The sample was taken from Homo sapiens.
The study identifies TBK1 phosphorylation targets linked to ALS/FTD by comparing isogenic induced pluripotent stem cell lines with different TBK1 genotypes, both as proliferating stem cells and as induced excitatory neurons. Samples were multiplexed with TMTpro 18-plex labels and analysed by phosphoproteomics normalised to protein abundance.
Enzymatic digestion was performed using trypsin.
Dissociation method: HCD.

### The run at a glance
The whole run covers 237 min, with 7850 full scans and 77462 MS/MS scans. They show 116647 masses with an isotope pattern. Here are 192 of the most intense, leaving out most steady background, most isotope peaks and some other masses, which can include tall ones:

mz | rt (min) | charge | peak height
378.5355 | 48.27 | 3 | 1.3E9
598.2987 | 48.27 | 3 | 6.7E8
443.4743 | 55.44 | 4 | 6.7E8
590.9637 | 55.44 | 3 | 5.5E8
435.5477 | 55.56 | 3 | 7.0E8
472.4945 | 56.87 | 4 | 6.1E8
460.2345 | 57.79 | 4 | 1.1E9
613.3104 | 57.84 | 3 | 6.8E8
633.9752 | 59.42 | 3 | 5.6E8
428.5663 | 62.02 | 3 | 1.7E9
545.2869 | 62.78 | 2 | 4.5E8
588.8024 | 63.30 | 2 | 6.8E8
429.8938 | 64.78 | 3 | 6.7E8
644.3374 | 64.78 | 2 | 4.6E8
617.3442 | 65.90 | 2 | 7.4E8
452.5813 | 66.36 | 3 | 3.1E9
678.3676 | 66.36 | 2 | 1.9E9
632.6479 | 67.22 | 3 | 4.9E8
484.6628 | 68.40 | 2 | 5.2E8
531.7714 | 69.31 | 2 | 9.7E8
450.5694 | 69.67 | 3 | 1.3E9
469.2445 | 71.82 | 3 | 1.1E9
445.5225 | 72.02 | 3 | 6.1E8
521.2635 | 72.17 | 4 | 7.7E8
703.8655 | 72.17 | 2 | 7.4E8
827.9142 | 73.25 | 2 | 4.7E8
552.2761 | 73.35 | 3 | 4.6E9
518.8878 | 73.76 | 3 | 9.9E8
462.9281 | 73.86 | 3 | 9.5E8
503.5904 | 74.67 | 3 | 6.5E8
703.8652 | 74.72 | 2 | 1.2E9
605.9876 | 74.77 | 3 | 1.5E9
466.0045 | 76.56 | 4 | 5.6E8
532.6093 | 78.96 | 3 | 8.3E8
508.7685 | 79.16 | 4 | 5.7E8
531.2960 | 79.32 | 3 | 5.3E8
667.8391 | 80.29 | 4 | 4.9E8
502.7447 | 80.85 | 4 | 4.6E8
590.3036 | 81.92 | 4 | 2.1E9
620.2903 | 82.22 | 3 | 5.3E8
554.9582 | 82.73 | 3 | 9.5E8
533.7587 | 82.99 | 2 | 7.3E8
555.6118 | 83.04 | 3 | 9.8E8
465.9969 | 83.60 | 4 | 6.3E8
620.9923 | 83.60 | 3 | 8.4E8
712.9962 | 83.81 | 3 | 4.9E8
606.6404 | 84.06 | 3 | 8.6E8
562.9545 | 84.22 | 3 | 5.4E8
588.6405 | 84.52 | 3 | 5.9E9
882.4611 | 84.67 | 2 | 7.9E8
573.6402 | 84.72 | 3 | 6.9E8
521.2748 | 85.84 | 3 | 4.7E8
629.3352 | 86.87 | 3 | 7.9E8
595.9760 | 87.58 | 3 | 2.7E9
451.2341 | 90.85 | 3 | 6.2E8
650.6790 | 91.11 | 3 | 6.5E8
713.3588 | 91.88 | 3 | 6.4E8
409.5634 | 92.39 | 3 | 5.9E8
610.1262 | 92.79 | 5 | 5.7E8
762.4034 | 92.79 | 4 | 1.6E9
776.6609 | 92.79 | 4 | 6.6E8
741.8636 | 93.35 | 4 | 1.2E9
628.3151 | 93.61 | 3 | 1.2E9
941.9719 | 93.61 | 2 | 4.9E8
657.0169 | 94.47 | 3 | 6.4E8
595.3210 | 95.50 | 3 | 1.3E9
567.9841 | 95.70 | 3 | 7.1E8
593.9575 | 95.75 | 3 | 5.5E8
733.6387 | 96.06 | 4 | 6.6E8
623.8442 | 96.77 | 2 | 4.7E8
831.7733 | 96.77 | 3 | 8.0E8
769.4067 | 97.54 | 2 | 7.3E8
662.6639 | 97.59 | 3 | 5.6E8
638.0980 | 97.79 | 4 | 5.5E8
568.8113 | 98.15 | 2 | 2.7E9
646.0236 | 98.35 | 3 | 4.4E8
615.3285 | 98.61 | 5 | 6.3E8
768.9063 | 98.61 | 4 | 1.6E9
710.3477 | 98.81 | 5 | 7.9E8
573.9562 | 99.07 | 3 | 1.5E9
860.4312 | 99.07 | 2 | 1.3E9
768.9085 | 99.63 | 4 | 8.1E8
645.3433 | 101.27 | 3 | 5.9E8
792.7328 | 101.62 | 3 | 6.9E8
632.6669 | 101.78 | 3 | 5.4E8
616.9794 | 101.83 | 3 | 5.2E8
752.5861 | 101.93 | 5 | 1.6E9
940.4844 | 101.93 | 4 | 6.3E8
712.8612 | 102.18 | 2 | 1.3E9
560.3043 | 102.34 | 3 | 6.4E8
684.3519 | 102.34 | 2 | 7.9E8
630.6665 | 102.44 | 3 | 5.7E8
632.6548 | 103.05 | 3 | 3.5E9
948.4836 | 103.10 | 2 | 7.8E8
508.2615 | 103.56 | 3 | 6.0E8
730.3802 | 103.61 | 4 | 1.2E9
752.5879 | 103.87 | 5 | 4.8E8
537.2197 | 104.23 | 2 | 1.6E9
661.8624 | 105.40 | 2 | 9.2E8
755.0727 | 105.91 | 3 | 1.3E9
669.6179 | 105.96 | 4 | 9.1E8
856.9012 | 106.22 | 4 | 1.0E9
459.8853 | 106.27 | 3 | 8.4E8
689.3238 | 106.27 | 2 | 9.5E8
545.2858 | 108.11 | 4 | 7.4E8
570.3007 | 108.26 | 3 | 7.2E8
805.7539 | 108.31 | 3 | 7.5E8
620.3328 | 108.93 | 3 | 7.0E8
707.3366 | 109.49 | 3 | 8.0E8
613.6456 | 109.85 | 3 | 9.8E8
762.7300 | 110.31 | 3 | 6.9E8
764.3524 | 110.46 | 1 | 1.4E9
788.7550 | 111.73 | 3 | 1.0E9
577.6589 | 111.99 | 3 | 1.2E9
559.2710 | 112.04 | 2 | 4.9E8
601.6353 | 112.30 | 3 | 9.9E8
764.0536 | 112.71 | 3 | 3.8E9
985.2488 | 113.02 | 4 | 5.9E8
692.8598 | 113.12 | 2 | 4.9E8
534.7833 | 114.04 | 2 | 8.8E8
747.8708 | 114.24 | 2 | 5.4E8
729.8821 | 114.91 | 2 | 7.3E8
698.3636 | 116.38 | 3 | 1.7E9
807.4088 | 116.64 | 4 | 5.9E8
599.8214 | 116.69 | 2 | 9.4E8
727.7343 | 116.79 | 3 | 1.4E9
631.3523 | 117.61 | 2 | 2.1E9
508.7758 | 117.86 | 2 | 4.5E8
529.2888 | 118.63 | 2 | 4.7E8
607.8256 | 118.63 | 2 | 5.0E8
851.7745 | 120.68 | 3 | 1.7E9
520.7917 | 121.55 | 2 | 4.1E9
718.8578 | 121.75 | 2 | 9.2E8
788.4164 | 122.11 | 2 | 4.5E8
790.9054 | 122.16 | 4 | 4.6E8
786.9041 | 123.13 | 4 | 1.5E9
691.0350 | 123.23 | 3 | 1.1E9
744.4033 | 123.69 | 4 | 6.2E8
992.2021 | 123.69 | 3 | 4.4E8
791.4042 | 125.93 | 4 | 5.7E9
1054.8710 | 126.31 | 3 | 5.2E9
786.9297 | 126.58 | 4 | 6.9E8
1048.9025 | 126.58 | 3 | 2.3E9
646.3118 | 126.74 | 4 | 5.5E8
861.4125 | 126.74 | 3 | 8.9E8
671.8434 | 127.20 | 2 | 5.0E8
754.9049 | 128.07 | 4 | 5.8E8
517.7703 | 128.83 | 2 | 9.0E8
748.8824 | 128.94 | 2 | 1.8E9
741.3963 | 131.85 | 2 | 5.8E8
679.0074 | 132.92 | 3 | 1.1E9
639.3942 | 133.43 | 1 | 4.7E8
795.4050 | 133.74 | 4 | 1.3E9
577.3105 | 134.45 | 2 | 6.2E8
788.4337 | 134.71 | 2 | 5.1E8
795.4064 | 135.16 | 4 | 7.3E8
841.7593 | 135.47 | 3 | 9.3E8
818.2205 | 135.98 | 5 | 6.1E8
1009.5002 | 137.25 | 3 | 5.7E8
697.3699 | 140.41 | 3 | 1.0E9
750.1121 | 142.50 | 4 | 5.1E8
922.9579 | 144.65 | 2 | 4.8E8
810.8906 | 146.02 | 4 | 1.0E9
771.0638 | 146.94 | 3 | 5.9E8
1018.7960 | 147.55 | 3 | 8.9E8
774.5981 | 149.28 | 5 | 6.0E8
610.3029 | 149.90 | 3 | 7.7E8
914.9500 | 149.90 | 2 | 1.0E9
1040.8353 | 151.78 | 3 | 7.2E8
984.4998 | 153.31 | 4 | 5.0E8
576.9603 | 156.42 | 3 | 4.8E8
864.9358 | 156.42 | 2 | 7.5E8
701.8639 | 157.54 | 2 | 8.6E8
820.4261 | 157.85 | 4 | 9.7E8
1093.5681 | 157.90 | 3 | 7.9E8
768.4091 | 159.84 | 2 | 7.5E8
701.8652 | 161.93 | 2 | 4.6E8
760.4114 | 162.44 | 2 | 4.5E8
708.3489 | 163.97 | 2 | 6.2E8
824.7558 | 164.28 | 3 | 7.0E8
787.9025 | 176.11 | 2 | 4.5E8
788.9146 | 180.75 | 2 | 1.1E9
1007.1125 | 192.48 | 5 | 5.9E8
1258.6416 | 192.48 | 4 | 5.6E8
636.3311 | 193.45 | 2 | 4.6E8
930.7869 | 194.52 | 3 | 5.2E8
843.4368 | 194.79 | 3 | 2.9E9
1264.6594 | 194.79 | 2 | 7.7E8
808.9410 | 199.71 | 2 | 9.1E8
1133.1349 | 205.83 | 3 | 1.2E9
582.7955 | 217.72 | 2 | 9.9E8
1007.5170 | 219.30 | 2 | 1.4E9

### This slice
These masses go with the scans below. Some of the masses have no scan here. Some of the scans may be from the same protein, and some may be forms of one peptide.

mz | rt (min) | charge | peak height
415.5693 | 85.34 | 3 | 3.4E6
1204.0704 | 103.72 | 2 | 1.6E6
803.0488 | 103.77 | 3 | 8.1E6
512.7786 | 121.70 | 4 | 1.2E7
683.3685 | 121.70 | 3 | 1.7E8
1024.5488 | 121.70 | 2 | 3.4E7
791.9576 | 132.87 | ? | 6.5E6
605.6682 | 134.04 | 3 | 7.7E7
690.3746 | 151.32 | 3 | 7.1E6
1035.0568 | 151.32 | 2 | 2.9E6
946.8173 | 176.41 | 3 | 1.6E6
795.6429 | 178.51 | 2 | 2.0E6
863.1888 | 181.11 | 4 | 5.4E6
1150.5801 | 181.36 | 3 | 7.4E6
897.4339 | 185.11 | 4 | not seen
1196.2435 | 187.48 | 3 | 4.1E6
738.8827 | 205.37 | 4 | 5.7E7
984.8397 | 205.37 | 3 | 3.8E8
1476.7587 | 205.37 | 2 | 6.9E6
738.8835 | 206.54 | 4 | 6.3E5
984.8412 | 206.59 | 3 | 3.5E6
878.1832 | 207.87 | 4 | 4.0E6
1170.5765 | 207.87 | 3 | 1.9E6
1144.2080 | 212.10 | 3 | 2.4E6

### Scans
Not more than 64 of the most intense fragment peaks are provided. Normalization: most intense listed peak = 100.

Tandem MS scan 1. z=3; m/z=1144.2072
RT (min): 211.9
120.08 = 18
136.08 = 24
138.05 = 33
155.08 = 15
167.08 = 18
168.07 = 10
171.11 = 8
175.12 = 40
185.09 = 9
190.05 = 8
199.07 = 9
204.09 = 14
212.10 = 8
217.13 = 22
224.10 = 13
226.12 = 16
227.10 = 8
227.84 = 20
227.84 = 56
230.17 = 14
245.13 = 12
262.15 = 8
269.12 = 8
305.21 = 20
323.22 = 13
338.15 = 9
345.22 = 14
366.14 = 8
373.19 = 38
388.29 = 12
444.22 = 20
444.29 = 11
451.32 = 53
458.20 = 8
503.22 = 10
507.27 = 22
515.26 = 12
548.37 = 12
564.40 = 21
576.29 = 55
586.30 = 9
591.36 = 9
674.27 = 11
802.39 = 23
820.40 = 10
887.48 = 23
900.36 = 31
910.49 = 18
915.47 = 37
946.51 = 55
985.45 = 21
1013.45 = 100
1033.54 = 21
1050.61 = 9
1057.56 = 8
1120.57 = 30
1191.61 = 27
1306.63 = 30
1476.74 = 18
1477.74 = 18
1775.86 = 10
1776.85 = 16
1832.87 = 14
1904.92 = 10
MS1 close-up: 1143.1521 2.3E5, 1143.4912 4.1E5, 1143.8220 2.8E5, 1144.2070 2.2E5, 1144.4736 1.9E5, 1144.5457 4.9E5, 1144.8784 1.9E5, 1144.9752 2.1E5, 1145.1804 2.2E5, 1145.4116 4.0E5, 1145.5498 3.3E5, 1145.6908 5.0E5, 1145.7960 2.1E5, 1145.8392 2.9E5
Fragment ions: 175.12 y1 +R | 345.22 y3 +GL | 444.29 y4 +V | 591.36 y5 +F | 946.51 y9 | 1033.54 y10 +S | 1120.57 y11 +S | 1191.61 y12 +A | 1306.63 y13 +D | 1476.74 y15 +GL | 1775.86 y18 +PSD | 1832.87 y19 +G | 507.27 b2 +[+304.2071]-SD | 674.27 b3 +S[+79.9663] | 900.36 b5 +PE | 1013.45 b6 +I | 576.29 b3-H3PO4 | 802.39 b5-H3PO4 | 915.47 b6-H3PO4 | 985.45 a6 | 155.08 int. GP | 167.08 int. PS-H2O | 171.11 int. GL | 185.09 int. PS | 217.13 int. PF-CO | 226.12 int. AGP | 227.10 int. PE | 245.13 int. PF | 269.12 int. PGN | 373.19 int. PFQ | 444.22 int. PFQA | 503.22 int. PGNSF | 515.26 int. PFQAA | 586.30 int. PFQAAA | 120.08 imm(F) | 305.21 intact tag | 1477.74 y15 iso1 | 1776.85 y18 iso1
Call: [+304.2071]-SDS[+79.9663]PEIPFQAAAGPSDGLDASSPGNSFVGLR (0.99)
Protein: TP53-binding protein 1 (TP53BP1, Q12888)

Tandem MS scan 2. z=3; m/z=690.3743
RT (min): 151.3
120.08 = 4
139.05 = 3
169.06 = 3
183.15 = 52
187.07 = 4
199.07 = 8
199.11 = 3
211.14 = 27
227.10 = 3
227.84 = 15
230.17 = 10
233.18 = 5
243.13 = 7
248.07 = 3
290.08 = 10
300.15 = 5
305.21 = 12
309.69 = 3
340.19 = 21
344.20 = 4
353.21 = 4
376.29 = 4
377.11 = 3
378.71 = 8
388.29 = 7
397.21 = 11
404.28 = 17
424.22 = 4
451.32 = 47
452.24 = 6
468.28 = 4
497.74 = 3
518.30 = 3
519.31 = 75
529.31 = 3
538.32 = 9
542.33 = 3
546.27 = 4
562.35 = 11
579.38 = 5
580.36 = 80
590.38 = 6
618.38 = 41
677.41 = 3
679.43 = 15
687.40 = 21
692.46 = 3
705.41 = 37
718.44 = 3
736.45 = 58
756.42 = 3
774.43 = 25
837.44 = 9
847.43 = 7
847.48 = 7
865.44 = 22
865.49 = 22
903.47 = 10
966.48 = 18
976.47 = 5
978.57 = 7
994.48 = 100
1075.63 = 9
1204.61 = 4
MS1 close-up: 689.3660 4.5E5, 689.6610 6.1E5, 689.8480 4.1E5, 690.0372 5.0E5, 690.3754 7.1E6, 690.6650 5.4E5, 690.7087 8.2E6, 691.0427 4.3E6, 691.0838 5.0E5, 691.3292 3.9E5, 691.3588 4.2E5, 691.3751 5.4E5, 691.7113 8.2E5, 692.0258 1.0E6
Fragment ions: 451.32 y1 +K[+304.2071] | 580.36 y2 +E | 679.43 y3 +V | 736.45 y4 +G | 865.49 y5 +E | 978.57 y6 +L | 1075.63 y7 +P | 538.32 y7^2 | 404.28 b1 +[+304.2071]-V | 519.31 b2 +D | 618.38 b3 +V | 705.41 b4 +S | 865.44 b5 +C[+57.0215] | 994.48 b6 +E | 1204.61 b8 +PL | 562.35 y2-H2O | 718.44 y4-H2O | 847.48 y5-H2O | 529.31 y7-H2O^2 | 687.40 b4-H2O | 847.43 b5-H2O | 976.47 b6-H2O | 376.29 a1 | 590.38 a3 | 677.41 a4 | 837.44 a5 | 966.48 a6 | 169.06 int. EG-H2O | 183.15 int. PL-CO | 187.07 int. EG | 199.11 int. EP-CO | 211.14 int. PL | 227.10 int. EP | 243.13 int. LE | 248.07 int. SC[+57.0215] | 290.08 int. C[+57.0215]E | 300.15 int. LEG | 340.19 int. EPL | 377.11 int. SC[+57.0215]E | 397.21 int. PLEG | 305.21 intact tag
Call: [+304.2071]-VDVSC[+57.0215]EPLEGVEK[+304.2071] (0.99)
Protein: TP53-binding protein 1 (TP53BP1, Q12888)

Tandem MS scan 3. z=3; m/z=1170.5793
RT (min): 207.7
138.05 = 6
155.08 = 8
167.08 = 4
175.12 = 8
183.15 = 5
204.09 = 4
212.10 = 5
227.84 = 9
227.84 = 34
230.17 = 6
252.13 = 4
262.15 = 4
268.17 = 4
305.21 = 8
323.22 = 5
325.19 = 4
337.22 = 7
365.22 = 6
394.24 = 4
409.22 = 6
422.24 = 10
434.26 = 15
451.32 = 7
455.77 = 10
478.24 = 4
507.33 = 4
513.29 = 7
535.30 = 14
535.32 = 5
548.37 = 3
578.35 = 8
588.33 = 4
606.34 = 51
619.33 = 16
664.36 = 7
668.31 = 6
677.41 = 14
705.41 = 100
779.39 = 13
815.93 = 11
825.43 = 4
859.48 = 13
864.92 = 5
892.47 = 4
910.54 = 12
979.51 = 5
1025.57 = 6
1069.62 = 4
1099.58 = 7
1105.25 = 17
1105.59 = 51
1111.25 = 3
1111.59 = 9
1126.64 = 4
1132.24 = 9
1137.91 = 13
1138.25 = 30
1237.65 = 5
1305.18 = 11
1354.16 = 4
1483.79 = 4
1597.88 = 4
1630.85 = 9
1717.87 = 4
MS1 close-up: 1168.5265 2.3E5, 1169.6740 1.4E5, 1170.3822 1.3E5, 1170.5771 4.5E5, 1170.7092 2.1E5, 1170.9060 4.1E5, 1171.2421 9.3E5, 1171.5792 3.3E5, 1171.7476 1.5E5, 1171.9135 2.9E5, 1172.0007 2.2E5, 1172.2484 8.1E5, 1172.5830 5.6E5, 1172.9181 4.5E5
Fragment ions: 175.12 y1 +R | 262.15 y2 +S | 409.22 y3 +F | 668.31 y8^2 | 434.26 b1 +[+304.2071]-E | 535.30 b2 +T | 606.34 b3 +A | 705.41 b4 +V | 859.48 b6 +PG | 1069.62 b8 +PL | 1126.64 b9 +G | 1483.79 b12 +IED | 478.24 y4-H3PO4 | 910.54 y5-H3PO4 | 455.77 y5-H3PO4^2 | 1025.57 y6-H3PO4 | 513.29 y6-H3PO4^2 | 1237.65 y8-H3PO4 | 619.33 y8-H3PO4^2 | 864.92 y12-H3PO4^2 | 1354.16 y22-H3PO4^2 | 588.33 b3-H2O | 578.35 a3 | 677.41 a4 | 1137.91 p-H3PO4^3 | 155.08 int. PG | 212.10 int. PN | 252.13 int. PGP | 268.17 int. AVP | 325.19 int. PNL | 365.22 int. PGPL | 422.24 int. PGPLG | 535.32 int. PGPLGI | 305.21 intact tag | 1138.25 p-H3PO4^3 iso1
Call: [+304.2071]-ETAVPGPLGIEDISPNLS[+79.9663]PDDK[+304.2071]S[+79.9663]FSR (0.95)
Protein: TP53-binding protein 1 (TP53BP1, Q12888)

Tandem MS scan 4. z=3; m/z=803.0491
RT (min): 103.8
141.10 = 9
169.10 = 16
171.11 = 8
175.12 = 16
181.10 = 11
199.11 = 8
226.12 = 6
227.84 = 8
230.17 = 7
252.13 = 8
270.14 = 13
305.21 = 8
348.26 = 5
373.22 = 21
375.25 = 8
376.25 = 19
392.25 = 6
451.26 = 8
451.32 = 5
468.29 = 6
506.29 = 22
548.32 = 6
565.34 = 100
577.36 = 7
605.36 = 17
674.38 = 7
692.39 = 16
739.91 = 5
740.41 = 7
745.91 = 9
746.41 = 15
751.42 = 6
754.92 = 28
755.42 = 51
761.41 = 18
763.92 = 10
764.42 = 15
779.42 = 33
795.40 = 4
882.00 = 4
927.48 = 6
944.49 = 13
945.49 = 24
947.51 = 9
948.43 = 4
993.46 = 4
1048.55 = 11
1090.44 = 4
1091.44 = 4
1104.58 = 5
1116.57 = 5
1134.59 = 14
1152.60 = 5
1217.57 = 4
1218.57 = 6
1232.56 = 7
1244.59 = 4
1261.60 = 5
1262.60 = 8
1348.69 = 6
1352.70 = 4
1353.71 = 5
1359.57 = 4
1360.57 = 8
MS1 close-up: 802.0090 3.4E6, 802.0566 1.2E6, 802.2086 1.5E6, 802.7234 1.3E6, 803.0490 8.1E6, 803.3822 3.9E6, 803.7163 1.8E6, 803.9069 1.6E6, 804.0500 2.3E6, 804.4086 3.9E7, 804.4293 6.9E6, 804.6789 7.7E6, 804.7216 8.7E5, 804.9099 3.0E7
Fragment ions: 175.12 y1 +R | 373.22 y3 +PT | 1090.44 y10 | 1359.57 y13 +PTA | 392.25 b1 +[+304.2071]-S | 506.29 b2 +N | 605.36 b3 +V | 692.39 b4 +S | 779.42 b5 +S | 947.51 b7 +PA | 1048.55 b8 +T | 1261.60 y13-H3PO4 | 674.38 b4-H2O | 761.41 b5-H2O | 577.36 a3 | 751.42 a5 | 252.13 int. PAT-H2O | 270.14 int. PAT | 305.21 intact tag | 1091.44 y10 iso1 | 1262.60 y13-H3PO4 iso1
Call: [+304.2071]-SNVSSPATPTASSSSSTT[+79.9663]PTR (0.20) / [+304.2071]-SNVSSPATPTASSS[+79.9663]SSTTPTR (0.15) / [+304.2071]-SNVSSPATPTAS[+79.9663]SSSSTTPTR (0.15) / [+304.2071]-SNVSSPATPTASSSS[+79.9663]STTPTR (0.15)
Protein: TP53-binding protein 1 (TP53BP1, Q12888), if the peptide is right

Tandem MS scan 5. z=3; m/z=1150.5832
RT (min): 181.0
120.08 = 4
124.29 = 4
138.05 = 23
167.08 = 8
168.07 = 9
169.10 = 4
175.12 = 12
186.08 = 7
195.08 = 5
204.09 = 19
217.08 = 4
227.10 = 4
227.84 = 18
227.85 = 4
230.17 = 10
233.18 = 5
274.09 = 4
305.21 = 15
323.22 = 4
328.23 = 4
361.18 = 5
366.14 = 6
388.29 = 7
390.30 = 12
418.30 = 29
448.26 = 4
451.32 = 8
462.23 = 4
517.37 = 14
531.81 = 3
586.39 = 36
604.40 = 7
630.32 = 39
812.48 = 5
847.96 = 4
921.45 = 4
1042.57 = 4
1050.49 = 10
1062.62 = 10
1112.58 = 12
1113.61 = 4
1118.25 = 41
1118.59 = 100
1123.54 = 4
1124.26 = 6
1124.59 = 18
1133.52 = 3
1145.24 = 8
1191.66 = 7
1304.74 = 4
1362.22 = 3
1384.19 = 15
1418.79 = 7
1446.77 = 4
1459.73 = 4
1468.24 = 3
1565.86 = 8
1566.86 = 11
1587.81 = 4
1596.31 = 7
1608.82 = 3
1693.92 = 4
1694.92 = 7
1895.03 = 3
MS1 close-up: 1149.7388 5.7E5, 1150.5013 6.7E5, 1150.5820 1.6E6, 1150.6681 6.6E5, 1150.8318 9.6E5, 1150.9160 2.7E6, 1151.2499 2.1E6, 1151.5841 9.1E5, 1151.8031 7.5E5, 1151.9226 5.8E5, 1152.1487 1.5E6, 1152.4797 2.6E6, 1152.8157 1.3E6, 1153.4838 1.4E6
Fragment ions: 175.12 y1 +R | 361.18 y3 +GE | 462.23 y4 +T | 630.32 y6 +PA | 1062.62 y7 +K[+304.2071] | 531.81 y7^2 | 1191.66 y8 +E | 1304.74 y9 +L | 1418.79 y10 +N | 1565.86 y11 +F | 1693.92 y12 +Q | 418.30 b1 +[+304.2071]-L | 517.37 b2 +V | 586.39 b3-H3PO4 | 812.48 b5-H3PO4 | 1042.57 b7-H3PO4 | 1113.61 b8-H3PO4 | 390.30 a1 | 120.08 imm(F) | 305.21 intact tag | 1566.86 y11 iso1 | 1694.92 y12 iso1
Call: [+304.2071]-LVS[+79.9663]PETEASEESLQFNLEK[+304.2071]PATGER (0.90) / [+304.2071]-LVSPET[+79.9663]EASEESLQFNLEK[+304.2071]PATGER (0.10)
Protein: TP53-binding protein 1 (TP53BP1, Q12888)

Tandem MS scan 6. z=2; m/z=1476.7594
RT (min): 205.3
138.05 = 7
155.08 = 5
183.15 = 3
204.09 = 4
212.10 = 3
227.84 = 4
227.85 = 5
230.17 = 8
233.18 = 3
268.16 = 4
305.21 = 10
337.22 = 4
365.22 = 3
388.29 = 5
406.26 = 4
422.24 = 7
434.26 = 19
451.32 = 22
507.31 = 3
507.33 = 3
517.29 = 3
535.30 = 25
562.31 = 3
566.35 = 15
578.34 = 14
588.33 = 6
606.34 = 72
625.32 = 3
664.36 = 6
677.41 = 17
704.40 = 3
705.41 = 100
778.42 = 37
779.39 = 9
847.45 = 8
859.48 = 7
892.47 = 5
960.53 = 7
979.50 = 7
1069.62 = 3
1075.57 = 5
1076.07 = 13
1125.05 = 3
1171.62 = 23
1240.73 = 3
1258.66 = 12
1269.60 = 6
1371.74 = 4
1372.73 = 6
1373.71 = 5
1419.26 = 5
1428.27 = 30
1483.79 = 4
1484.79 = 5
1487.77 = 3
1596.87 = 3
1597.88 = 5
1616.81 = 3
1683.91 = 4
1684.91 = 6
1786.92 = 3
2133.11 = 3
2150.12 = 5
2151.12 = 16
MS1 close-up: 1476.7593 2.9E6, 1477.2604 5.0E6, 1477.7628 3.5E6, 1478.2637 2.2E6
Compared with scan 3, the neutral mass is about 557.21 Da lighter. Recurring here: that scan's b1, b2, b3, b4, b6, b8 and b12.
Fragment ions: 451.32 y1 +K[+304.2071] | 566.35 y2 +D | 778.42 y4 +PD | 1269.60 y8 | 434.26 b1 +[+304.2071]-E | 535.30 b2 +T | 606.34 b3 +A | 705.41 b4 +V | 859.48 b6 +PG | 1069.62 b8 +PL | 1483.79 b12 | 1596.87 b13 +I | 1683.91 b14 +S | 847.45 y5-H3PO4 | 960.53 y6-H3PO4 | 1171.62 y8-H3PO4 | 1258.66 y9-H3PO4 | 1371.74 y10-H3PO4 | 2150.12 y18-H3PO4 | 1075.57 y18-H3PO4^2 | 517.29 b2-H2O | 588.33 b3-H2O | 406.26 a1 | 507.31 a2 | 578.34 a3 | 677.41 a4 | 155.08 int. PG | 212.10 int. PN | 268.16 int. AVP | 365.22 int. PGPL | 422.24 int. PGPLG | 625.32 int. PLGIED | 305.21 intact tag | 1076.07 y18-H3PO4^2 iso1 | 1372.73 y10-H3PO4 iso1 | 1484.79 b12 iso1 | 1597.88 b13 iso1 | 1684.91 b14 iso1
Call: [+304.2071]-ETAVPGPLGIEDISPNLS[+79.9663]PDDK[+304.2071] (0.99)
Protein: TP53-binding protein 1 (TP53BP1, Q12888)

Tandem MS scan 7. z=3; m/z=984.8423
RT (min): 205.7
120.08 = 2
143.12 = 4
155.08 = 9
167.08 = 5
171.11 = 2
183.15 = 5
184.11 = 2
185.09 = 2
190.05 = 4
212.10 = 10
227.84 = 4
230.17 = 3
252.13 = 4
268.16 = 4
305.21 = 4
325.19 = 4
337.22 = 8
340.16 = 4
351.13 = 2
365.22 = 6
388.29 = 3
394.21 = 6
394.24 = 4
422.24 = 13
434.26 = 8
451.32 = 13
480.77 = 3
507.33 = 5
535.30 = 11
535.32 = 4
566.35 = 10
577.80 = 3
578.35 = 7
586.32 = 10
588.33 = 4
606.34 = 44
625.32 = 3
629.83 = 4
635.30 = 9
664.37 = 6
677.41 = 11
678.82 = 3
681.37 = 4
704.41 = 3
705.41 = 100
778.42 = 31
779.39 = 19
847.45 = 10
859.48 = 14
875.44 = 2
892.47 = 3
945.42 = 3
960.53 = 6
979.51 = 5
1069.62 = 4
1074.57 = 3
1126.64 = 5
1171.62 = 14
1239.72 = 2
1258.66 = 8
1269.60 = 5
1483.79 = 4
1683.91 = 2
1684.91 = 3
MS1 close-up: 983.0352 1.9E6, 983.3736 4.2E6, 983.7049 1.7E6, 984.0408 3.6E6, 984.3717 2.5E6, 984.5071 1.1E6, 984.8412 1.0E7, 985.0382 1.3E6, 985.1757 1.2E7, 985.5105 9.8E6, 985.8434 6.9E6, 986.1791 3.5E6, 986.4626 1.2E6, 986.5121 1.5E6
The same neutral mass as scan 6, at another charge and at about the same time. The peaks in common include that scan's b6, b8, b12, b14, y1, y2, y4 and y8.
Fragment ions: 451.32 y1 +K[+304.2071] | 566.35 y2 +D | 681.37 y3 +D | 778.42 y4 +P | 945.42 y5 +S[+79.9663] | 1269.60 y8 +PNL | 635.30 y8^2 | 678.82 y9^2 +S | 434.26 b1 +[+304.2071]-E | 535.30 b2 +T | 606.34 b3 +A | 705.41 b4 +V | 859.48 b6 +PG | 1069.62 b8 +PL | 1126.64 b9 +G | 1239.72 b10 +I | 1483.79 b12 +ED | 1683.91 b14 +IS | 847.45 y5-H3PO4 | 960.53 y6-H3PO4 | 480.77 y6-H3PO4^2 | 1074.57 y7-H3PO4 | 1171.62 y8-H3PO4 | 586.32 y8-H3PO4^2 | 1258.66 y9-H3PO4 | 629.83 y9-H3PO4^2 | 588.33 b3-H2O | 578.35 a3 | 677.41 a4 | 143.12 int. AV-CO | 155.08 int. PG | 167.08 int. SP-H2O | 171.11 int. AV | 184.11 int. PN-CO | 185.09 int. SP | 212.10 int. PN | 252.13 int. PGP | 268.16 int. AVP | 325.19 int. PNL | 365.22 int. PGPL | 422.24 int. PGPLG | 535.32 int. PGPLGI | 625.32 int. PLGIED | 305.21 intact tag | 1684.91 b14 iso1
Call: [+304.2071]-ETAVPGPLGIEDISPNLS[+79.9663]PDDK[+304.2071] (0.99)
Protein: TP53-binding protein 1 (TP53BP1, Q12888)

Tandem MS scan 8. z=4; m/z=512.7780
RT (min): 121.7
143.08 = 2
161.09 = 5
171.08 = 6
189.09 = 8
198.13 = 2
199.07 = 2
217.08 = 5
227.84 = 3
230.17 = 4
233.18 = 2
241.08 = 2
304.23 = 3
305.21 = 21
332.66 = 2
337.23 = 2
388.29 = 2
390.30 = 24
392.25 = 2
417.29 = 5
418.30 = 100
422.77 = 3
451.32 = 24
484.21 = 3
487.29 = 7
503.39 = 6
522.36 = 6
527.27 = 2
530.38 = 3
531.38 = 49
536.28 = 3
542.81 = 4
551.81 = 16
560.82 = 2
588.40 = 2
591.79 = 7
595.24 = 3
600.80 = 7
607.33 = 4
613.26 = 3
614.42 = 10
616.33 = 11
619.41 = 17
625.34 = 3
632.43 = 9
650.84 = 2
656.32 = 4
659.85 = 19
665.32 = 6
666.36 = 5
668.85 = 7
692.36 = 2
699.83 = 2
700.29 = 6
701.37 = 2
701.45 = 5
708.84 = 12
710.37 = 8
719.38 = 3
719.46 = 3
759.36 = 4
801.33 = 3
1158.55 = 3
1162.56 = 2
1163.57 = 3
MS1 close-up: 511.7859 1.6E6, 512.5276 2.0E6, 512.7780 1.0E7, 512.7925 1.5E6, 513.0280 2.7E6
Fragment ions: 451.32 y1 +K[+304.2071] | 522.36 y2 +A | 619.41 y3 +P | 536.28 y6^2 +ERS[+79.9663] | 600.80 y7^2 +E | 665.32 y8^2 +E | 708.84 y9^2 +S | 759.36 y10^2 +T | 418.30 b1 +[+304.2071]-L | 531.38 b2 +I | 632.43 b3 +T | 719.46 b4 +S | 422.77 y5-H3PO4^2 | 487.29 y6-H3PO4^2 | 527.27 y6-H2O^2 | 551.81 y7-H3PO4^2 | 591.79 y7-H2O^2 | 616.33 y8-H3PO4^2 | 656.32 y8-H2O^2 | 659.85 y9-H3PO4^2 | 699.83 y9-H2O^2 | 710.37 y10-H3PO4^2 | 614.42 b3-H2O | 701.45 b4-H2O | 666.36 b9-H3PO4^2 | 390.30 a1 | 503.39 a2 | 161.09 int. TS-CO | 171.08 int. TS-H2O | 189.09 int. TS | 199.07 int. SE-H2O | 217.08 int. SE | 305.21 intact tag
Call: [+304.2071]-LITSEEERS[+79.9663]PAK[+304.2071] (0.99)
Protein: TP53-binding protein 1 (TP53BP1, Q12888)

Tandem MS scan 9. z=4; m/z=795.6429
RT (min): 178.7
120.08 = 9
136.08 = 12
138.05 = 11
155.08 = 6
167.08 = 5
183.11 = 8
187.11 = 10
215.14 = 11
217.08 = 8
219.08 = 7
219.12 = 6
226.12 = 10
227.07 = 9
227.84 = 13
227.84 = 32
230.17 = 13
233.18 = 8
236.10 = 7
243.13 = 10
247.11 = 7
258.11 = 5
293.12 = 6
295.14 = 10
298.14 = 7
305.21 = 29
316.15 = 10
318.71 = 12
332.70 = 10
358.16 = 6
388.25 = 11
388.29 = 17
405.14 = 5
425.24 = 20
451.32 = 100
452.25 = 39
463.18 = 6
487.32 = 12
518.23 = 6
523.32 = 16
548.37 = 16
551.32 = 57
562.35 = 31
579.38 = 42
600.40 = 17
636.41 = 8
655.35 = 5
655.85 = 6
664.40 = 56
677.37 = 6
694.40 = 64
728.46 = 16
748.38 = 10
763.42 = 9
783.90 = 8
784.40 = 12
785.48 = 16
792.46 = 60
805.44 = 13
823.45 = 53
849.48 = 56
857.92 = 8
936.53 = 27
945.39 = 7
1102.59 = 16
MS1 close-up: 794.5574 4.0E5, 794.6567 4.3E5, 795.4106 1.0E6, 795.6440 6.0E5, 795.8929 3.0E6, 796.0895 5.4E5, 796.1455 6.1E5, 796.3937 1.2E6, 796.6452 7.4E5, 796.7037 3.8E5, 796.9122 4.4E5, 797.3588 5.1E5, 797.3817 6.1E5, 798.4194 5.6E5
Fragment ions: 451.32 y1 +K[+304.2071] | 579.38 y2 +Q | 694.40 y3 +D | 823.45 y4 +E | 936.53 y5 +L | 452.25 b1 +[+304.2071]-M[+15.9949] | 551.32 b2 +V | 664.40 b3 +I | 792.46 b4 +Q | 849.48 b5 +G | 562.35 y2-NH3 | 677.37 y3-NH3 | 805.44 y4-H2O | 487.32 b2-CH4SO | 600.40 b3-CH4SO | 728.46 b4-CH4SO | 785.48 b5-CH4SO | 1102.59 b8-H3PO4 | 523.32 a2 | 636.41 a3 | 155.08 int. GP | 215.14 int. LE-CO | 217.08 int. TD | 219.08 int. AM[+15.9949] | 219.12 int. M[+15.9949]V-CO | 226.12 int. PQ | 243.13 int. LE | 247.11 int. M[+15.9949]V | 258.11 int. GEA | 298.14 int. VTD-H2O | 316.15 int. VTD | 358.16 int. LED | 405.14 int. GEAM[+15.9949] | 463.18 int. M[+15.9949]VTD | 305.21 intact tag
Call: [+304.2071]-M[+15.9949]VIQGPSS[+79.9663]PQGEAM[+15.9949]VTDVLEDQK[+304.2071] (0.70) / [+304.2071]-M[+15.9949]VIQGPS[+79.9663]SPQGEAM[+15.9949]VTDVLEDQK[+304.2071] (0.25)
Protein: TP53-binding protein 1 (TP53BP1, Q12888)

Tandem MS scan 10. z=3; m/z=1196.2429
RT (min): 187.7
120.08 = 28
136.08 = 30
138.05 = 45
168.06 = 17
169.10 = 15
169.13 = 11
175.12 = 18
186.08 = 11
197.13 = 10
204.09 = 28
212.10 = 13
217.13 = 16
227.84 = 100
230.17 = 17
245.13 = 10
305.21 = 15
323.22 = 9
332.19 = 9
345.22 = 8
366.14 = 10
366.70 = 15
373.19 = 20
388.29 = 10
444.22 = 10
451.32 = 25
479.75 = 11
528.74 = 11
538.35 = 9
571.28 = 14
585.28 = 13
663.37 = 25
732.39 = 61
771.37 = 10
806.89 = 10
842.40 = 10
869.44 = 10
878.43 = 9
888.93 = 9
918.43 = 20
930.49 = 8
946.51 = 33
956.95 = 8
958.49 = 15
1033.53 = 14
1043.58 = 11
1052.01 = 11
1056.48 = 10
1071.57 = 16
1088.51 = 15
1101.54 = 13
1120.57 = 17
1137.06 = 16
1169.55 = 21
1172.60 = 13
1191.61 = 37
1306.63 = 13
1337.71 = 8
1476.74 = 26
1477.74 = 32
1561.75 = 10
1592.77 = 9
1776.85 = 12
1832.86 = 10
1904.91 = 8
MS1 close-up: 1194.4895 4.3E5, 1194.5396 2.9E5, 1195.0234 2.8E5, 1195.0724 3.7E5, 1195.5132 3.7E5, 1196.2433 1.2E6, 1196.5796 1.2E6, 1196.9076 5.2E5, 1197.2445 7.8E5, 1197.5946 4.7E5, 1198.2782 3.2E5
Relative to scan 1, the neutral mass is about 156.11 Da heavier. Shared peaks include that scan's y3, y9, y10, y11, y12, y13, y15 and y19. Moved by the same mass: scan 1's b2 to 663.37 (b3 here), b6 to 1169.55 (b7 here).
Fragment ions: 175.12 y1 +R | 345.22 y3 +GL | 946.51 y9 | 1033.53 y10 +S | 1120.57 y11 +S | 1191.61 y12 +A | 1306.63 y13 +D | 1476.74 y15 +GL | 1832.86 y19 | 663.37 b3 +[+304.2071]-RSD | 332.19 b3^2 | 528.74 b6^2 +S[+79.9663]PE | 1169.55 b7 +I | 585.28 b7^2 | 771.37 b10^2 +PFQ | 806.89 b11^2 +A | 842.40 b12^2 +A | 732.39 b4-H3PO4 | 366.70 b4-H3PO4^2 | 958.49 b6-H3PO4 | 479.75 b6-H3PO4^2 | 1071.57 b7-H3PO4 | 373.19 int. PFQ | 444.22 int. PFQA | 120.08 imm(F) | 305.21 intact tag | 1477.74 y15 iso1
Call: [+304.2071]-RSDS[+79.9663]PEIPFQAAAGPSDGLDASSPGNSFVGLR (0.99)
Protein: TP53-binding protein 1 (TP53BP1, Q12888)

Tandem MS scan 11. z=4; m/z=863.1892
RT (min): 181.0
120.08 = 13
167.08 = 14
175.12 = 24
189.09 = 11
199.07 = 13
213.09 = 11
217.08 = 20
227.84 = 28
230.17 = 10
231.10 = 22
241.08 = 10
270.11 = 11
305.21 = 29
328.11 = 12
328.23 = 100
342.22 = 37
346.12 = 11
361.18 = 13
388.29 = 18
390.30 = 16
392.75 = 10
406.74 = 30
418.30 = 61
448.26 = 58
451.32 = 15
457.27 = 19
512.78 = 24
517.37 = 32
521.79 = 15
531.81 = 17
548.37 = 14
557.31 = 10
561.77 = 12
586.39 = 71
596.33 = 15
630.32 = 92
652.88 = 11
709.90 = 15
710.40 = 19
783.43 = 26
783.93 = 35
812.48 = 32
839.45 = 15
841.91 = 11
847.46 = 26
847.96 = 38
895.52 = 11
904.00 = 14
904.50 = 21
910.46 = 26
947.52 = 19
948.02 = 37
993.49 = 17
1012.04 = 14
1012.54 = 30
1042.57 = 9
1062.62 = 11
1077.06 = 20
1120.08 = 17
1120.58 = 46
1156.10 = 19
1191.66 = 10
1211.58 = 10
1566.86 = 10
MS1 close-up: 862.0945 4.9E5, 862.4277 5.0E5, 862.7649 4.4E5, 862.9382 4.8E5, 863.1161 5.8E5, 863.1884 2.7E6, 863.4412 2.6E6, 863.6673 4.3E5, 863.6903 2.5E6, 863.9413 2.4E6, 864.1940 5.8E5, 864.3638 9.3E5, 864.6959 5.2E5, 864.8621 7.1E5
Same neutral mass as scan 5, at another charge and at about the same time. Recurring here: scan 5's b1, b2, y1, y3, y6, y7, y7^2 and y8.
Fragment ions: 175.12 y1 +R | 361.18 y3 +GE | 630.32 y6 +PAT | 1062.62 y7 +K[+304.2071] | 531.81 y7^2 | 1191.66 y8 +E | 596.33 y8^2 | 652.88 y9^2 +L | 709.90 y10^2 +N | 783.43 y11^2 +F | 847.46 y12^2 +Q | 904.00 y13^2 +L | 947.52 y14^2 +S | 1012.04 y15^2 +E | 1120.08 y17^2 +SE | 418.30 b1 +[+304.2071]-L | 517.37 b2 +V | 910.46 b5 +S[+79.9663]PE | 1211.58 b8 +TEA | 586.39 b3-H3PO4 | 812.48 b5-H3PO4 | 993.49 b6-H2O | 1042.57 b7-H3PO4 | 390.30 a1 | 189.09 int. SE-CO | 199.07 int. SE-H2O | 213.09 int. ET-H2O | 217.08 int. SE | 231.10 int. ET | 328.11 int. SEE-H2O | 346.12 int. SEE | 120.08 imm(F) | 305.21 intact tag | 710.40 y10^2 iso1 | 783.93 y11^2 iso1 | 847.96 y12^2 iso1 | 904.50 y13^2 iso1 | 948.02 y14^2 iso1 | 1012.54 y15^2 iso1
Call: [+304.2071]-LVS[+79.9663]PETEASEESLQFNLEK[+304.2071]PATGER (0.99)
Protein: TP53-binding protein 1 (TP53BP1, Q12888)

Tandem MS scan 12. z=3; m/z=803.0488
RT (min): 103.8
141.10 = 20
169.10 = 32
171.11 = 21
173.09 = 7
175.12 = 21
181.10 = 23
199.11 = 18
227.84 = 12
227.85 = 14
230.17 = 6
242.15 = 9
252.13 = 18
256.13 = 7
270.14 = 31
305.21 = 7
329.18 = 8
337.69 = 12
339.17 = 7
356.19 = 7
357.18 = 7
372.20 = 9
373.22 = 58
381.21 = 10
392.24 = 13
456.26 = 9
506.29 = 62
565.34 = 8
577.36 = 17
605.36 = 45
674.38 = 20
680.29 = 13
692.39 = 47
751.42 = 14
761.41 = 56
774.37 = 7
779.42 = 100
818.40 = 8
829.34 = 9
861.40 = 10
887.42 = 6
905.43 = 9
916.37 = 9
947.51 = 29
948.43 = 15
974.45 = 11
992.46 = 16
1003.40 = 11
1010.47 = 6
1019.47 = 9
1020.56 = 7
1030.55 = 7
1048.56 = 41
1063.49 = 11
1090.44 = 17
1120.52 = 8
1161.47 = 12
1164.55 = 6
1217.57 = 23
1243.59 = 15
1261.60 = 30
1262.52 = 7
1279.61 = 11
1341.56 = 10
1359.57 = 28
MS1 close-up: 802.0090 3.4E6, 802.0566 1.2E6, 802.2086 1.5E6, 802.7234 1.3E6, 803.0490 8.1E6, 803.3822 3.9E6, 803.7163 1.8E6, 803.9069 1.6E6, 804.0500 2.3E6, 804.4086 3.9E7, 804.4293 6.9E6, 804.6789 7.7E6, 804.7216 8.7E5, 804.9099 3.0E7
Fragment ions: 175.12 y1 +R | 373.22 y3 +PT | 829.34 y7 | 916.37 y8 +S | 1003.40 y9 +S | 1090.44 y10 +S | 1161.47 y11 +A | 1262.52 y12 +T | 1359.57 y13 +P | 680.29 y13^2 | 392.24 b1 +[+304.2071]-S | 506.29 b2 +N | 605.36 b3 +V | 692.39 b4 +S | 779.42 b5 +S | 947.51 b7 +PA | 1048.56 b8 +T | 356.19 y3-NH3 | 456.26 y4-H3PO4 | 818.40 y8-H3PO4 | 905.43 y9-H3PO4 | 992.46 y10-H3PO4 | 1063.49 y11-H3PO4 | 1164.55 y12-H3PO4 | 1261.60 y13-H3PO4 | 1341.56 y13-H2O | 674.38 b4-H2O | 761.41 b5-H2O | 1030.55 b8-H2O | 577.36 a3 | 751.42 a5 | 1020.56 a8 | 141.10 int. PA-CO | 169.10 int. PA | 171.11 int. TP-CO | 173.09 int. AT | 181.10 int. TP-H2O | 199.11 int. TP | 252.13 int. PAT-H2O | 256.13 int. SPA | 270.14 int. PAT | 357.18 int. SPAT | 305.21 intact tag
Call: [+304.2071]-SNVSSPATPTASSSSSTT[+79.9663]PTR (0.85)
Protein: TP53-binding protein 1 (TP53BP1, Q12888)

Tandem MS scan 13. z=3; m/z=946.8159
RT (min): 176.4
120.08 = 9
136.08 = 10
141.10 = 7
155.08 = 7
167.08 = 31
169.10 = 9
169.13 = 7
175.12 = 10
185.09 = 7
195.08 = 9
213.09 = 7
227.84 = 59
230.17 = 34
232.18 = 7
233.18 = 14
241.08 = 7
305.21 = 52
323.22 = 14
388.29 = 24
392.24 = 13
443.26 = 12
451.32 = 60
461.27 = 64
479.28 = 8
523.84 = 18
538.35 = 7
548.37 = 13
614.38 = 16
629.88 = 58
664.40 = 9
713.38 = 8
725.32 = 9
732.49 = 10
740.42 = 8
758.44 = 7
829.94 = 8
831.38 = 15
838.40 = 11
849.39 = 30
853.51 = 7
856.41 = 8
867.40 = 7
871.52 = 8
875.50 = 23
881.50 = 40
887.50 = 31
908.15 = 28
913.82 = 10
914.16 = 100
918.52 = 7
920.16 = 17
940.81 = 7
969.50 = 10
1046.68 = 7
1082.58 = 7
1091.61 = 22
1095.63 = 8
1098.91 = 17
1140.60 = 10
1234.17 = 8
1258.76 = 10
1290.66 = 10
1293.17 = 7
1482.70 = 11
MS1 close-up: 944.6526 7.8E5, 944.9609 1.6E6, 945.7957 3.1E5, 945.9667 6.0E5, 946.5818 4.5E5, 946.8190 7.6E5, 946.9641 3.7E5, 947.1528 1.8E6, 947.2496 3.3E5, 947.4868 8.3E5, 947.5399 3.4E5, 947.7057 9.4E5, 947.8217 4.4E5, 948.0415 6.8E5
Fragment ions: 451.32 y1 +K[+304.2071] | 614.38 y2 +Y | 1046.68 y3 +K[+304.2071] | 523.84 y3^2 | 1258.76 y5 +PD | 629.88 y5^2 | 713.38 y6^2 +S[+79.9663] | 1140.60 y14^2 | 392.24 b1 +[+304.2071]-S | 856.41 b5 | 969.50 b6 +L | 1082.58 b7 +I | 664.40 y6-H3PO4^2 | 829.94 y9-H3PO4^2 | 1091.61 y14-H3PO4^2 | 461.27 b2-H3PO4 | 725.32 b4-H2O | 758.44 b5-H3PO4 | 838.40 b5-H2O | 871.52 b6-H3PO4 | 1482.70 b11-H3PO4 | 914.16 p-H3PO4^3 | 940.81 p-H2O^3 | 167.08 int. PS-H2O | 185.09 int. PS | 213.09 int. PD | 136.08 imm(Y) | 305.21 intact tag
Call: [+304.2071]-SS[+79.9663]PSLLIESDS[+79.9663]PDK[+304.2071]YK[+304.2071] (0.98)
Protein: FYVE, RhoGEF and PH domain-containing protein 5 (FGD5, Q6ZNL6)

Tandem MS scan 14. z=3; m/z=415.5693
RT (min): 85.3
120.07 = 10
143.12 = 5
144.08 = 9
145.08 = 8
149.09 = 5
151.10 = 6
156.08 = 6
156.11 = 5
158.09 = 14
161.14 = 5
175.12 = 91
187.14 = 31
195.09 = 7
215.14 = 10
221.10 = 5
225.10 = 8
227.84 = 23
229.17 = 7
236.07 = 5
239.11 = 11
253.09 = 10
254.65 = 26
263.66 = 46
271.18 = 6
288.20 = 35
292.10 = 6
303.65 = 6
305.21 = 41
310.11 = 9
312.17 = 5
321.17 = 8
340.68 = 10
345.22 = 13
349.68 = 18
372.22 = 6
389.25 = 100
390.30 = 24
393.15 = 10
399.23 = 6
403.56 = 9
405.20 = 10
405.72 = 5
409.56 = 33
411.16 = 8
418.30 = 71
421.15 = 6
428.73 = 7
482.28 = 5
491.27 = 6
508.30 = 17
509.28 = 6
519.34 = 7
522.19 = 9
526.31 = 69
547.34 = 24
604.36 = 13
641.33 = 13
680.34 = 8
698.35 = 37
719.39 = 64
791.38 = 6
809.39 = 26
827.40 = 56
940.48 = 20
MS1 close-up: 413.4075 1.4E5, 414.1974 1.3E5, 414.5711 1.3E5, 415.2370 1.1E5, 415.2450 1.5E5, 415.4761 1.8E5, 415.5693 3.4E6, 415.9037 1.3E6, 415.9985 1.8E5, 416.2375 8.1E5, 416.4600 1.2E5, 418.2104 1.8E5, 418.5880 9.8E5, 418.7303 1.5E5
Fragment ions: 175.12 y1 +R | 288.20 y2 +I | 389.25 y3 +T | 526.31 y4 +H | 263.66 y4^2 | 641.33 y5 +D | 321.17 y5^2 | 698.35 y6 +G | 349.68 y6^2 | 827.40 y7 +E | 418.30 b1 +[+304.2071]-L | 547.34 b2 +E | 604.36 b3 +G | 719.39 b4 +D | 428.73 b5^2 +H | 158.09 y1-NH3 | 271.18 y2-NH3 | 372.22 y3-NH3 | 508.30 y4-H2O | 509.28 y4-NH3 | 254.65 y4-H2O^2 | 312.17 y5-H2O^2 | 680.34 y6-H2O | 340.68 y6-H2O^2 | 809.39 y7-H2O | 405.20 y7-H2O^2 | 390.30 a1 | 519.34 a2 | 409.56 p-H2O^3 | 187.14 int. TI-CO | 215.14 int. TI | 221.10 int. HT-H2O | 225.10 int. DH-CO | 239.11 int. HT | 253.09 int. DH | 310.11 int. GDH | 411.16 int. GDHT | 305.21 intact tag
Call: [+304.2071]-LEGDHTIR (0.99)
Protein: TP53-binding protein 1 (TP53BP1, Q12888)

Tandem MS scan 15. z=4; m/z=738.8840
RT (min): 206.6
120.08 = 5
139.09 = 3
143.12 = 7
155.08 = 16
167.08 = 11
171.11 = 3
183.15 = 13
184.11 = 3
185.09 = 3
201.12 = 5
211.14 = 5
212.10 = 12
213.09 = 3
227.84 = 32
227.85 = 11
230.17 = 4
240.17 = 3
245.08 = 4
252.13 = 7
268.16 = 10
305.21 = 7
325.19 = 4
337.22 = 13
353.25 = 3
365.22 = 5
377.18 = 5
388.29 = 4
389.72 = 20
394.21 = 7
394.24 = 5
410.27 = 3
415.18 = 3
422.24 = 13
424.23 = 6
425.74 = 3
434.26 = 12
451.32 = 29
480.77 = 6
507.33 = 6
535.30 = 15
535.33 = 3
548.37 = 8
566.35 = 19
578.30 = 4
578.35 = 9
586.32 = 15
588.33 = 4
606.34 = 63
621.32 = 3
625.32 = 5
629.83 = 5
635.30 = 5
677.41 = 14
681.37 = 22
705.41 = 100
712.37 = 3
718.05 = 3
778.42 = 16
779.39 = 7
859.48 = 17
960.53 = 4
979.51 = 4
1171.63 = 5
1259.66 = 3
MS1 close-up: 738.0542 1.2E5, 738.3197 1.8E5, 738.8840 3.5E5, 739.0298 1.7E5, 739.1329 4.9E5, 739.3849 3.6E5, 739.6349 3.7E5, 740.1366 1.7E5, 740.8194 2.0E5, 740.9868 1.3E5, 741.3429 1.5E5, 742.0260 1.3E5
Same neutral mass as scan 7, at another charge. Shared peaks include that scan's b3, b4, b6, y1, y2, y3, y4 and y8^2.
Fragment ions: 451.32 y1 +K[+304.2071] | 566.35 y2 +D | 681.37 y3 +D | 778.42 y4 +P | 389.72 y4^2 | 635.30 y8^2 | 434.26 b1 +[+304.2071]-E | 535.30 b2 +T | 606.34 b3 +A | 705.41 b4 +V | 859.48 b6 +PG | 424.23 y5-H3PO4^2 | 960.53 y6-H3PO4 | 480.77 y6-H3PO4^2 | 1171.63 y8-H3PO4 | 586.32 y8-H3PO4^2 | 629.83 y9-H3PO4^2 | 588.33 b3-H2O | 578.35 a3 | 677.41 a4 | 143.12 int. AV-CO | 155.08 int. PG | 167.08 int. SP-H2O | 171.11 int. AV | 183.15 int. PL-CO | 184.11 int. PN-CO | 185.09 int. SP | 201.12 int. IS | 211.14 int. PL | 212.10 int. PN | 213.09 int. PD | 245.08 int. ED | 252.13 int. PGP | 268.16 int. AVP | 325.19 int. PNL | 365.22 int. PGPL | 415.18 int. GIED | 422.24 int. PGPLG | 535.33 int. PGPLGI | 625.32 int. PLGIED | 305.21 intact tag
Call: [+304.2071]-ETAVPGPLGIEDISPNLS[+79.9663]PDDK[+304.2071] (0.99)
Protein: TP53-binding protein 1 (TP53BP1, Q12888)

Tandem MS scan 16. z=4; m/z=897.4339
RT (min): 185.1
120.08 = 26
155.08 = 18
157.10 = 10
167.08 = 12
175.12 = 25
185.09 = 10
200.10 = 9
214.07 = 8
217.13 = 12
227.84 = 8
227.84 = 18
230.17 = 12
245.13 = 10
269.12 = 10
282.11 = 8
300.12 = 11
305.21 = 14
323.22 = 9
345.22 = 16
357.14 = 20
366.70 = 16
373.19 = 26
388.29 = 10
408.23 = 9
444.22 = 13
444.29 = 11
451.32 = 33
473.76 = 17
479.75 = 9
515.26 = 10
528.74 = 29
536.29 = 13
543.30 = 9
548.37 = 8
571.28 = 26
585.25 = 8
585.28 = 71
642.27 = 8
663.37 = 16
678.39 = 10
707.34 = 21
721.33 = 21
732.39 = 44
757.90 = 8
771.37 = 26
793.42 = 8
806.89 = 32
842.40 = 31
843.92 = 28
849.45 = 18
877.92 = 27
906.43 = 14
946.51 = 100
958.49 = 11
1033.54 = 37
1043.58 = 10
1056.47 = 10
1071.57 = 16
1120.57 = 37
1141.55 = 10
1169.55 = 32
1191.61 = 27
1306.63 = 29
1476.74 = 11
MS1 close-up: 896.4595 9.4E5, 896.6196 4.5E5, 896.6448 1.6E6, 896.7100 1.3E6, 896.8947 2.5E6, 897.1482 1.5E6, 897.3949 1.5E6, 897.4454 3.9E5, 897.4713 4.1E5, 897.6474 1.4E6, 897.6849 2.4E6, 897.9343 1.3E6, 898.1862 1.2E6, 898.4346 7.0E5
Same neutral mass as scan 10, in a different charge state, but 3 min earlier. The peaks in common include scan 10's y1, y3, y9, y10, y11, y12, y13 and y15.
Fragment ions: 175.12 y1 +R | 345.22 y3 +GL | 444.29 y4 +V | 678.39 y6 +SF | 849.45 y8 +GN | 946.51 y9 +P | 473.76 y9^2 | 1033.54 y10 +S | 1120.57 y11 +S | 1191.61 y12 +A | 1306.63 y13 +D | 1476.74 y15 +GL | 663.37 b3 +[+304.2071]-RSD | 1056.47 b6 +S[+79.9663]PE | 528.74 b6^2 | 1169.55 b7 +I | 585.28 b7^2 | 707.34 b9^2 +PF | 771.37 b10^2 +Q | 806.89 b11^2 +A | 842.40 b12^2 +A | 877.92 b13^2 +A | 906.43 b14^2 +G | 732.39 b4-H3PO4 | 366.70 b4-H3PO4^2 | 958.49 b6-H3PO4 | 479.75 b6-H3PO4^2 | 1071.57 b7-H3PO4 | 536.29 b7-H3PO4^2 | 757.90 b11-H3PO4^2 | 793.42 b12-H3PO4^2 | 1141.55 a7 | 155.08 int. GP | 157.10 int. VG | 167.08 int. PS-H2O | 185.09 int. PS | 200.10 int. QA | 217.13 int. PF-CO | 245.13 int. PF | 269.12 int. PGN | 282.11 int. PSD-H2O | 300.12 int. PSD | 357.14 int. GPSD | 373.19 int. PFQ | 444.22 int. PFQA | 515.26 int. PFQAA | 585.25 int. PSDGLD | 120.08 imm(F) | 305.21 intact tag
Call: [+304.2071]-RSDS[+79.9663]PEIPFQAAAGPSDGLDASSPGNSFVGLR (0.98)
Protein: TP53-binding protein 1 (TP53BP1, Q12888)

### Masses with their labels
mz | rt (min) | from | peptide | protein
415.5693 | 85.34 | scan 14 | [+304.2071]-LEGDHTIR | TP53BP1
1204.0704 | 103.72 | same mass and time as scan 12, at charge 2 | [+304.2071]-SNVSSPATPTASSSSSTT[+79.9663]PTR | TP53BP1
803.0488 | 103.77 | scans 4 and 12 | [+304.2071]-SNVSSPATPTASSSSSTT[+79.9663]PTR | TP53BP1
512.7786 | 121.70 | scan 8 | [+304.2071]-LITSEEERS[+79.9663]PAK[+304.2071] | TP53BP1
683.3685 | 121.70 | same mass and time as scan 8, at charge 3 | [+304.2071]-LITSEEERS[+79.9663]PAK[+304.2071] | TP53BP1
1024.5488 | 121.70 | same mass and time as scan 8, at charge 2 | [+304.2071]-LITSEEERS[+79.9663]PAK[+304.2071] | TP53BP1
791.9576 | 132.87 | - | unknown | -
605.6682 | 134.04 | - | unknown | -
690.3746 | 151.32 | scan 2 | [+304.2071]-VDVSC[+57.0215]EPLEGVEK[+304.2071] | TP53BP1
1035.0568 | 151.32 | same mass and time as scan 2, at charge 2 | [+304.2071]-VDVSC[+57.0215]EPLEGVEK[+304.2071] | TP53BP1
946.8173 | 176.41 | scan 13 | [+304.2071]-SS[+79.9663]PSLLIESDS[+79.9663]PDK[+304.2071]YK[+304.2071] | FGD5
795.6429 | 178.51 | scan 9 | [+304.2071]-M[+15.9949]VIQGPSS[+79.9663]PQGEAM[+15.9949]VTDVLEDQK[+304.2071] (site uncertain) | TP53BP1
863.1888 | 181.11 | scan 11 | [+304.2071]-LVS[+79.9663]PETEASEESLQFNLEK[+304.2071]PATGER | TP53BP1
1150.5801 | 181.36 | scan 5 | [+304.2071]-LVS[+79.9663]PETEASEESLQFNLEK[+304.2071]PATGER (site uncertain) | TP53BP1
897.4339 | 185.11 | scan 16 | [+304.2071]-RSDS[+79.9663]PEIPFQAAAGPSDGLDASSPGNSFVGLR | TP53BP1
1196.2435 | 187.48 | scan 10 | [+304.2071]-RSDS[+79.9663]PEIPFQAAAGPSDGLDASSPGNSFVGLR | TP53BP1
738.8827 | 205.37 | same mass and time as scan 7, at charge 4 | [+304.2071]-ETAVPGPLGIEDISPNLS[+79.9663]PDDK[+304.2071] | TP53BP1
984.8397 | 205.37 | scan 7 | [+304.2071]-ETAVPGPLGIEDISPNLS[+79.9663]PDDK[+304.2071] | TP53BP1
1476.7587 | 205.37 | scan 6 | [+304.2071]-ETAVPGPLGIEDISPNLS[+79.9663]PDDK[+304.2071] | TP53BP1
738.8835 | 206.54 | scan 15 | [+304.2071]-ETAVPGPLGIEDISPNLS[+79.9663]PDDK[+304.2071] | TP53BP1
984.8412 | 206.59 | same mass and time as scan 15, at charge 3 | [+304.2071]-ETAVPGPLGIEDISPNLS[+79.9663]PDDK[+304.2071] | TP53BP1
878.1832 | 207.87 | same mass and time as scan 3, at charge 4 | [+304.2071]-ETAVPGPLGIEDISPNLS[+79.9663]PDDK[+304.2071]S[+79.9663]FSR | TP53BP1
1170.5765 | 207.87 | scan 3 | [+304.2071]-ETAVPGPLGIEDISPNLS[+79.9663]PDDK[+304.2071]S[+79.9663]FSR | TP53BP1
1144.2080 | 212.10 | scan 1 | [+304.2071]-SDS[+79.9663]PEIPFQAAAGPSDGLDASSPGNSFVGLR | TP53BP1

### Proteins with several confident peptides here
- Scans 1, 2, 3, 5, 6, 7, 8, 9, 10, 11, 12, 14, 15 and 16: 10 peptides of TP53-binding protein 1 (TP53BP1, Q12888). These scans cover residues 768-780, 991-1015, 1077-1084, 1107-1129, 1413-1438, 1459-1490, 1631-1651 and 1670-1681 of its 1972 residues. Scan 4 may belong here too.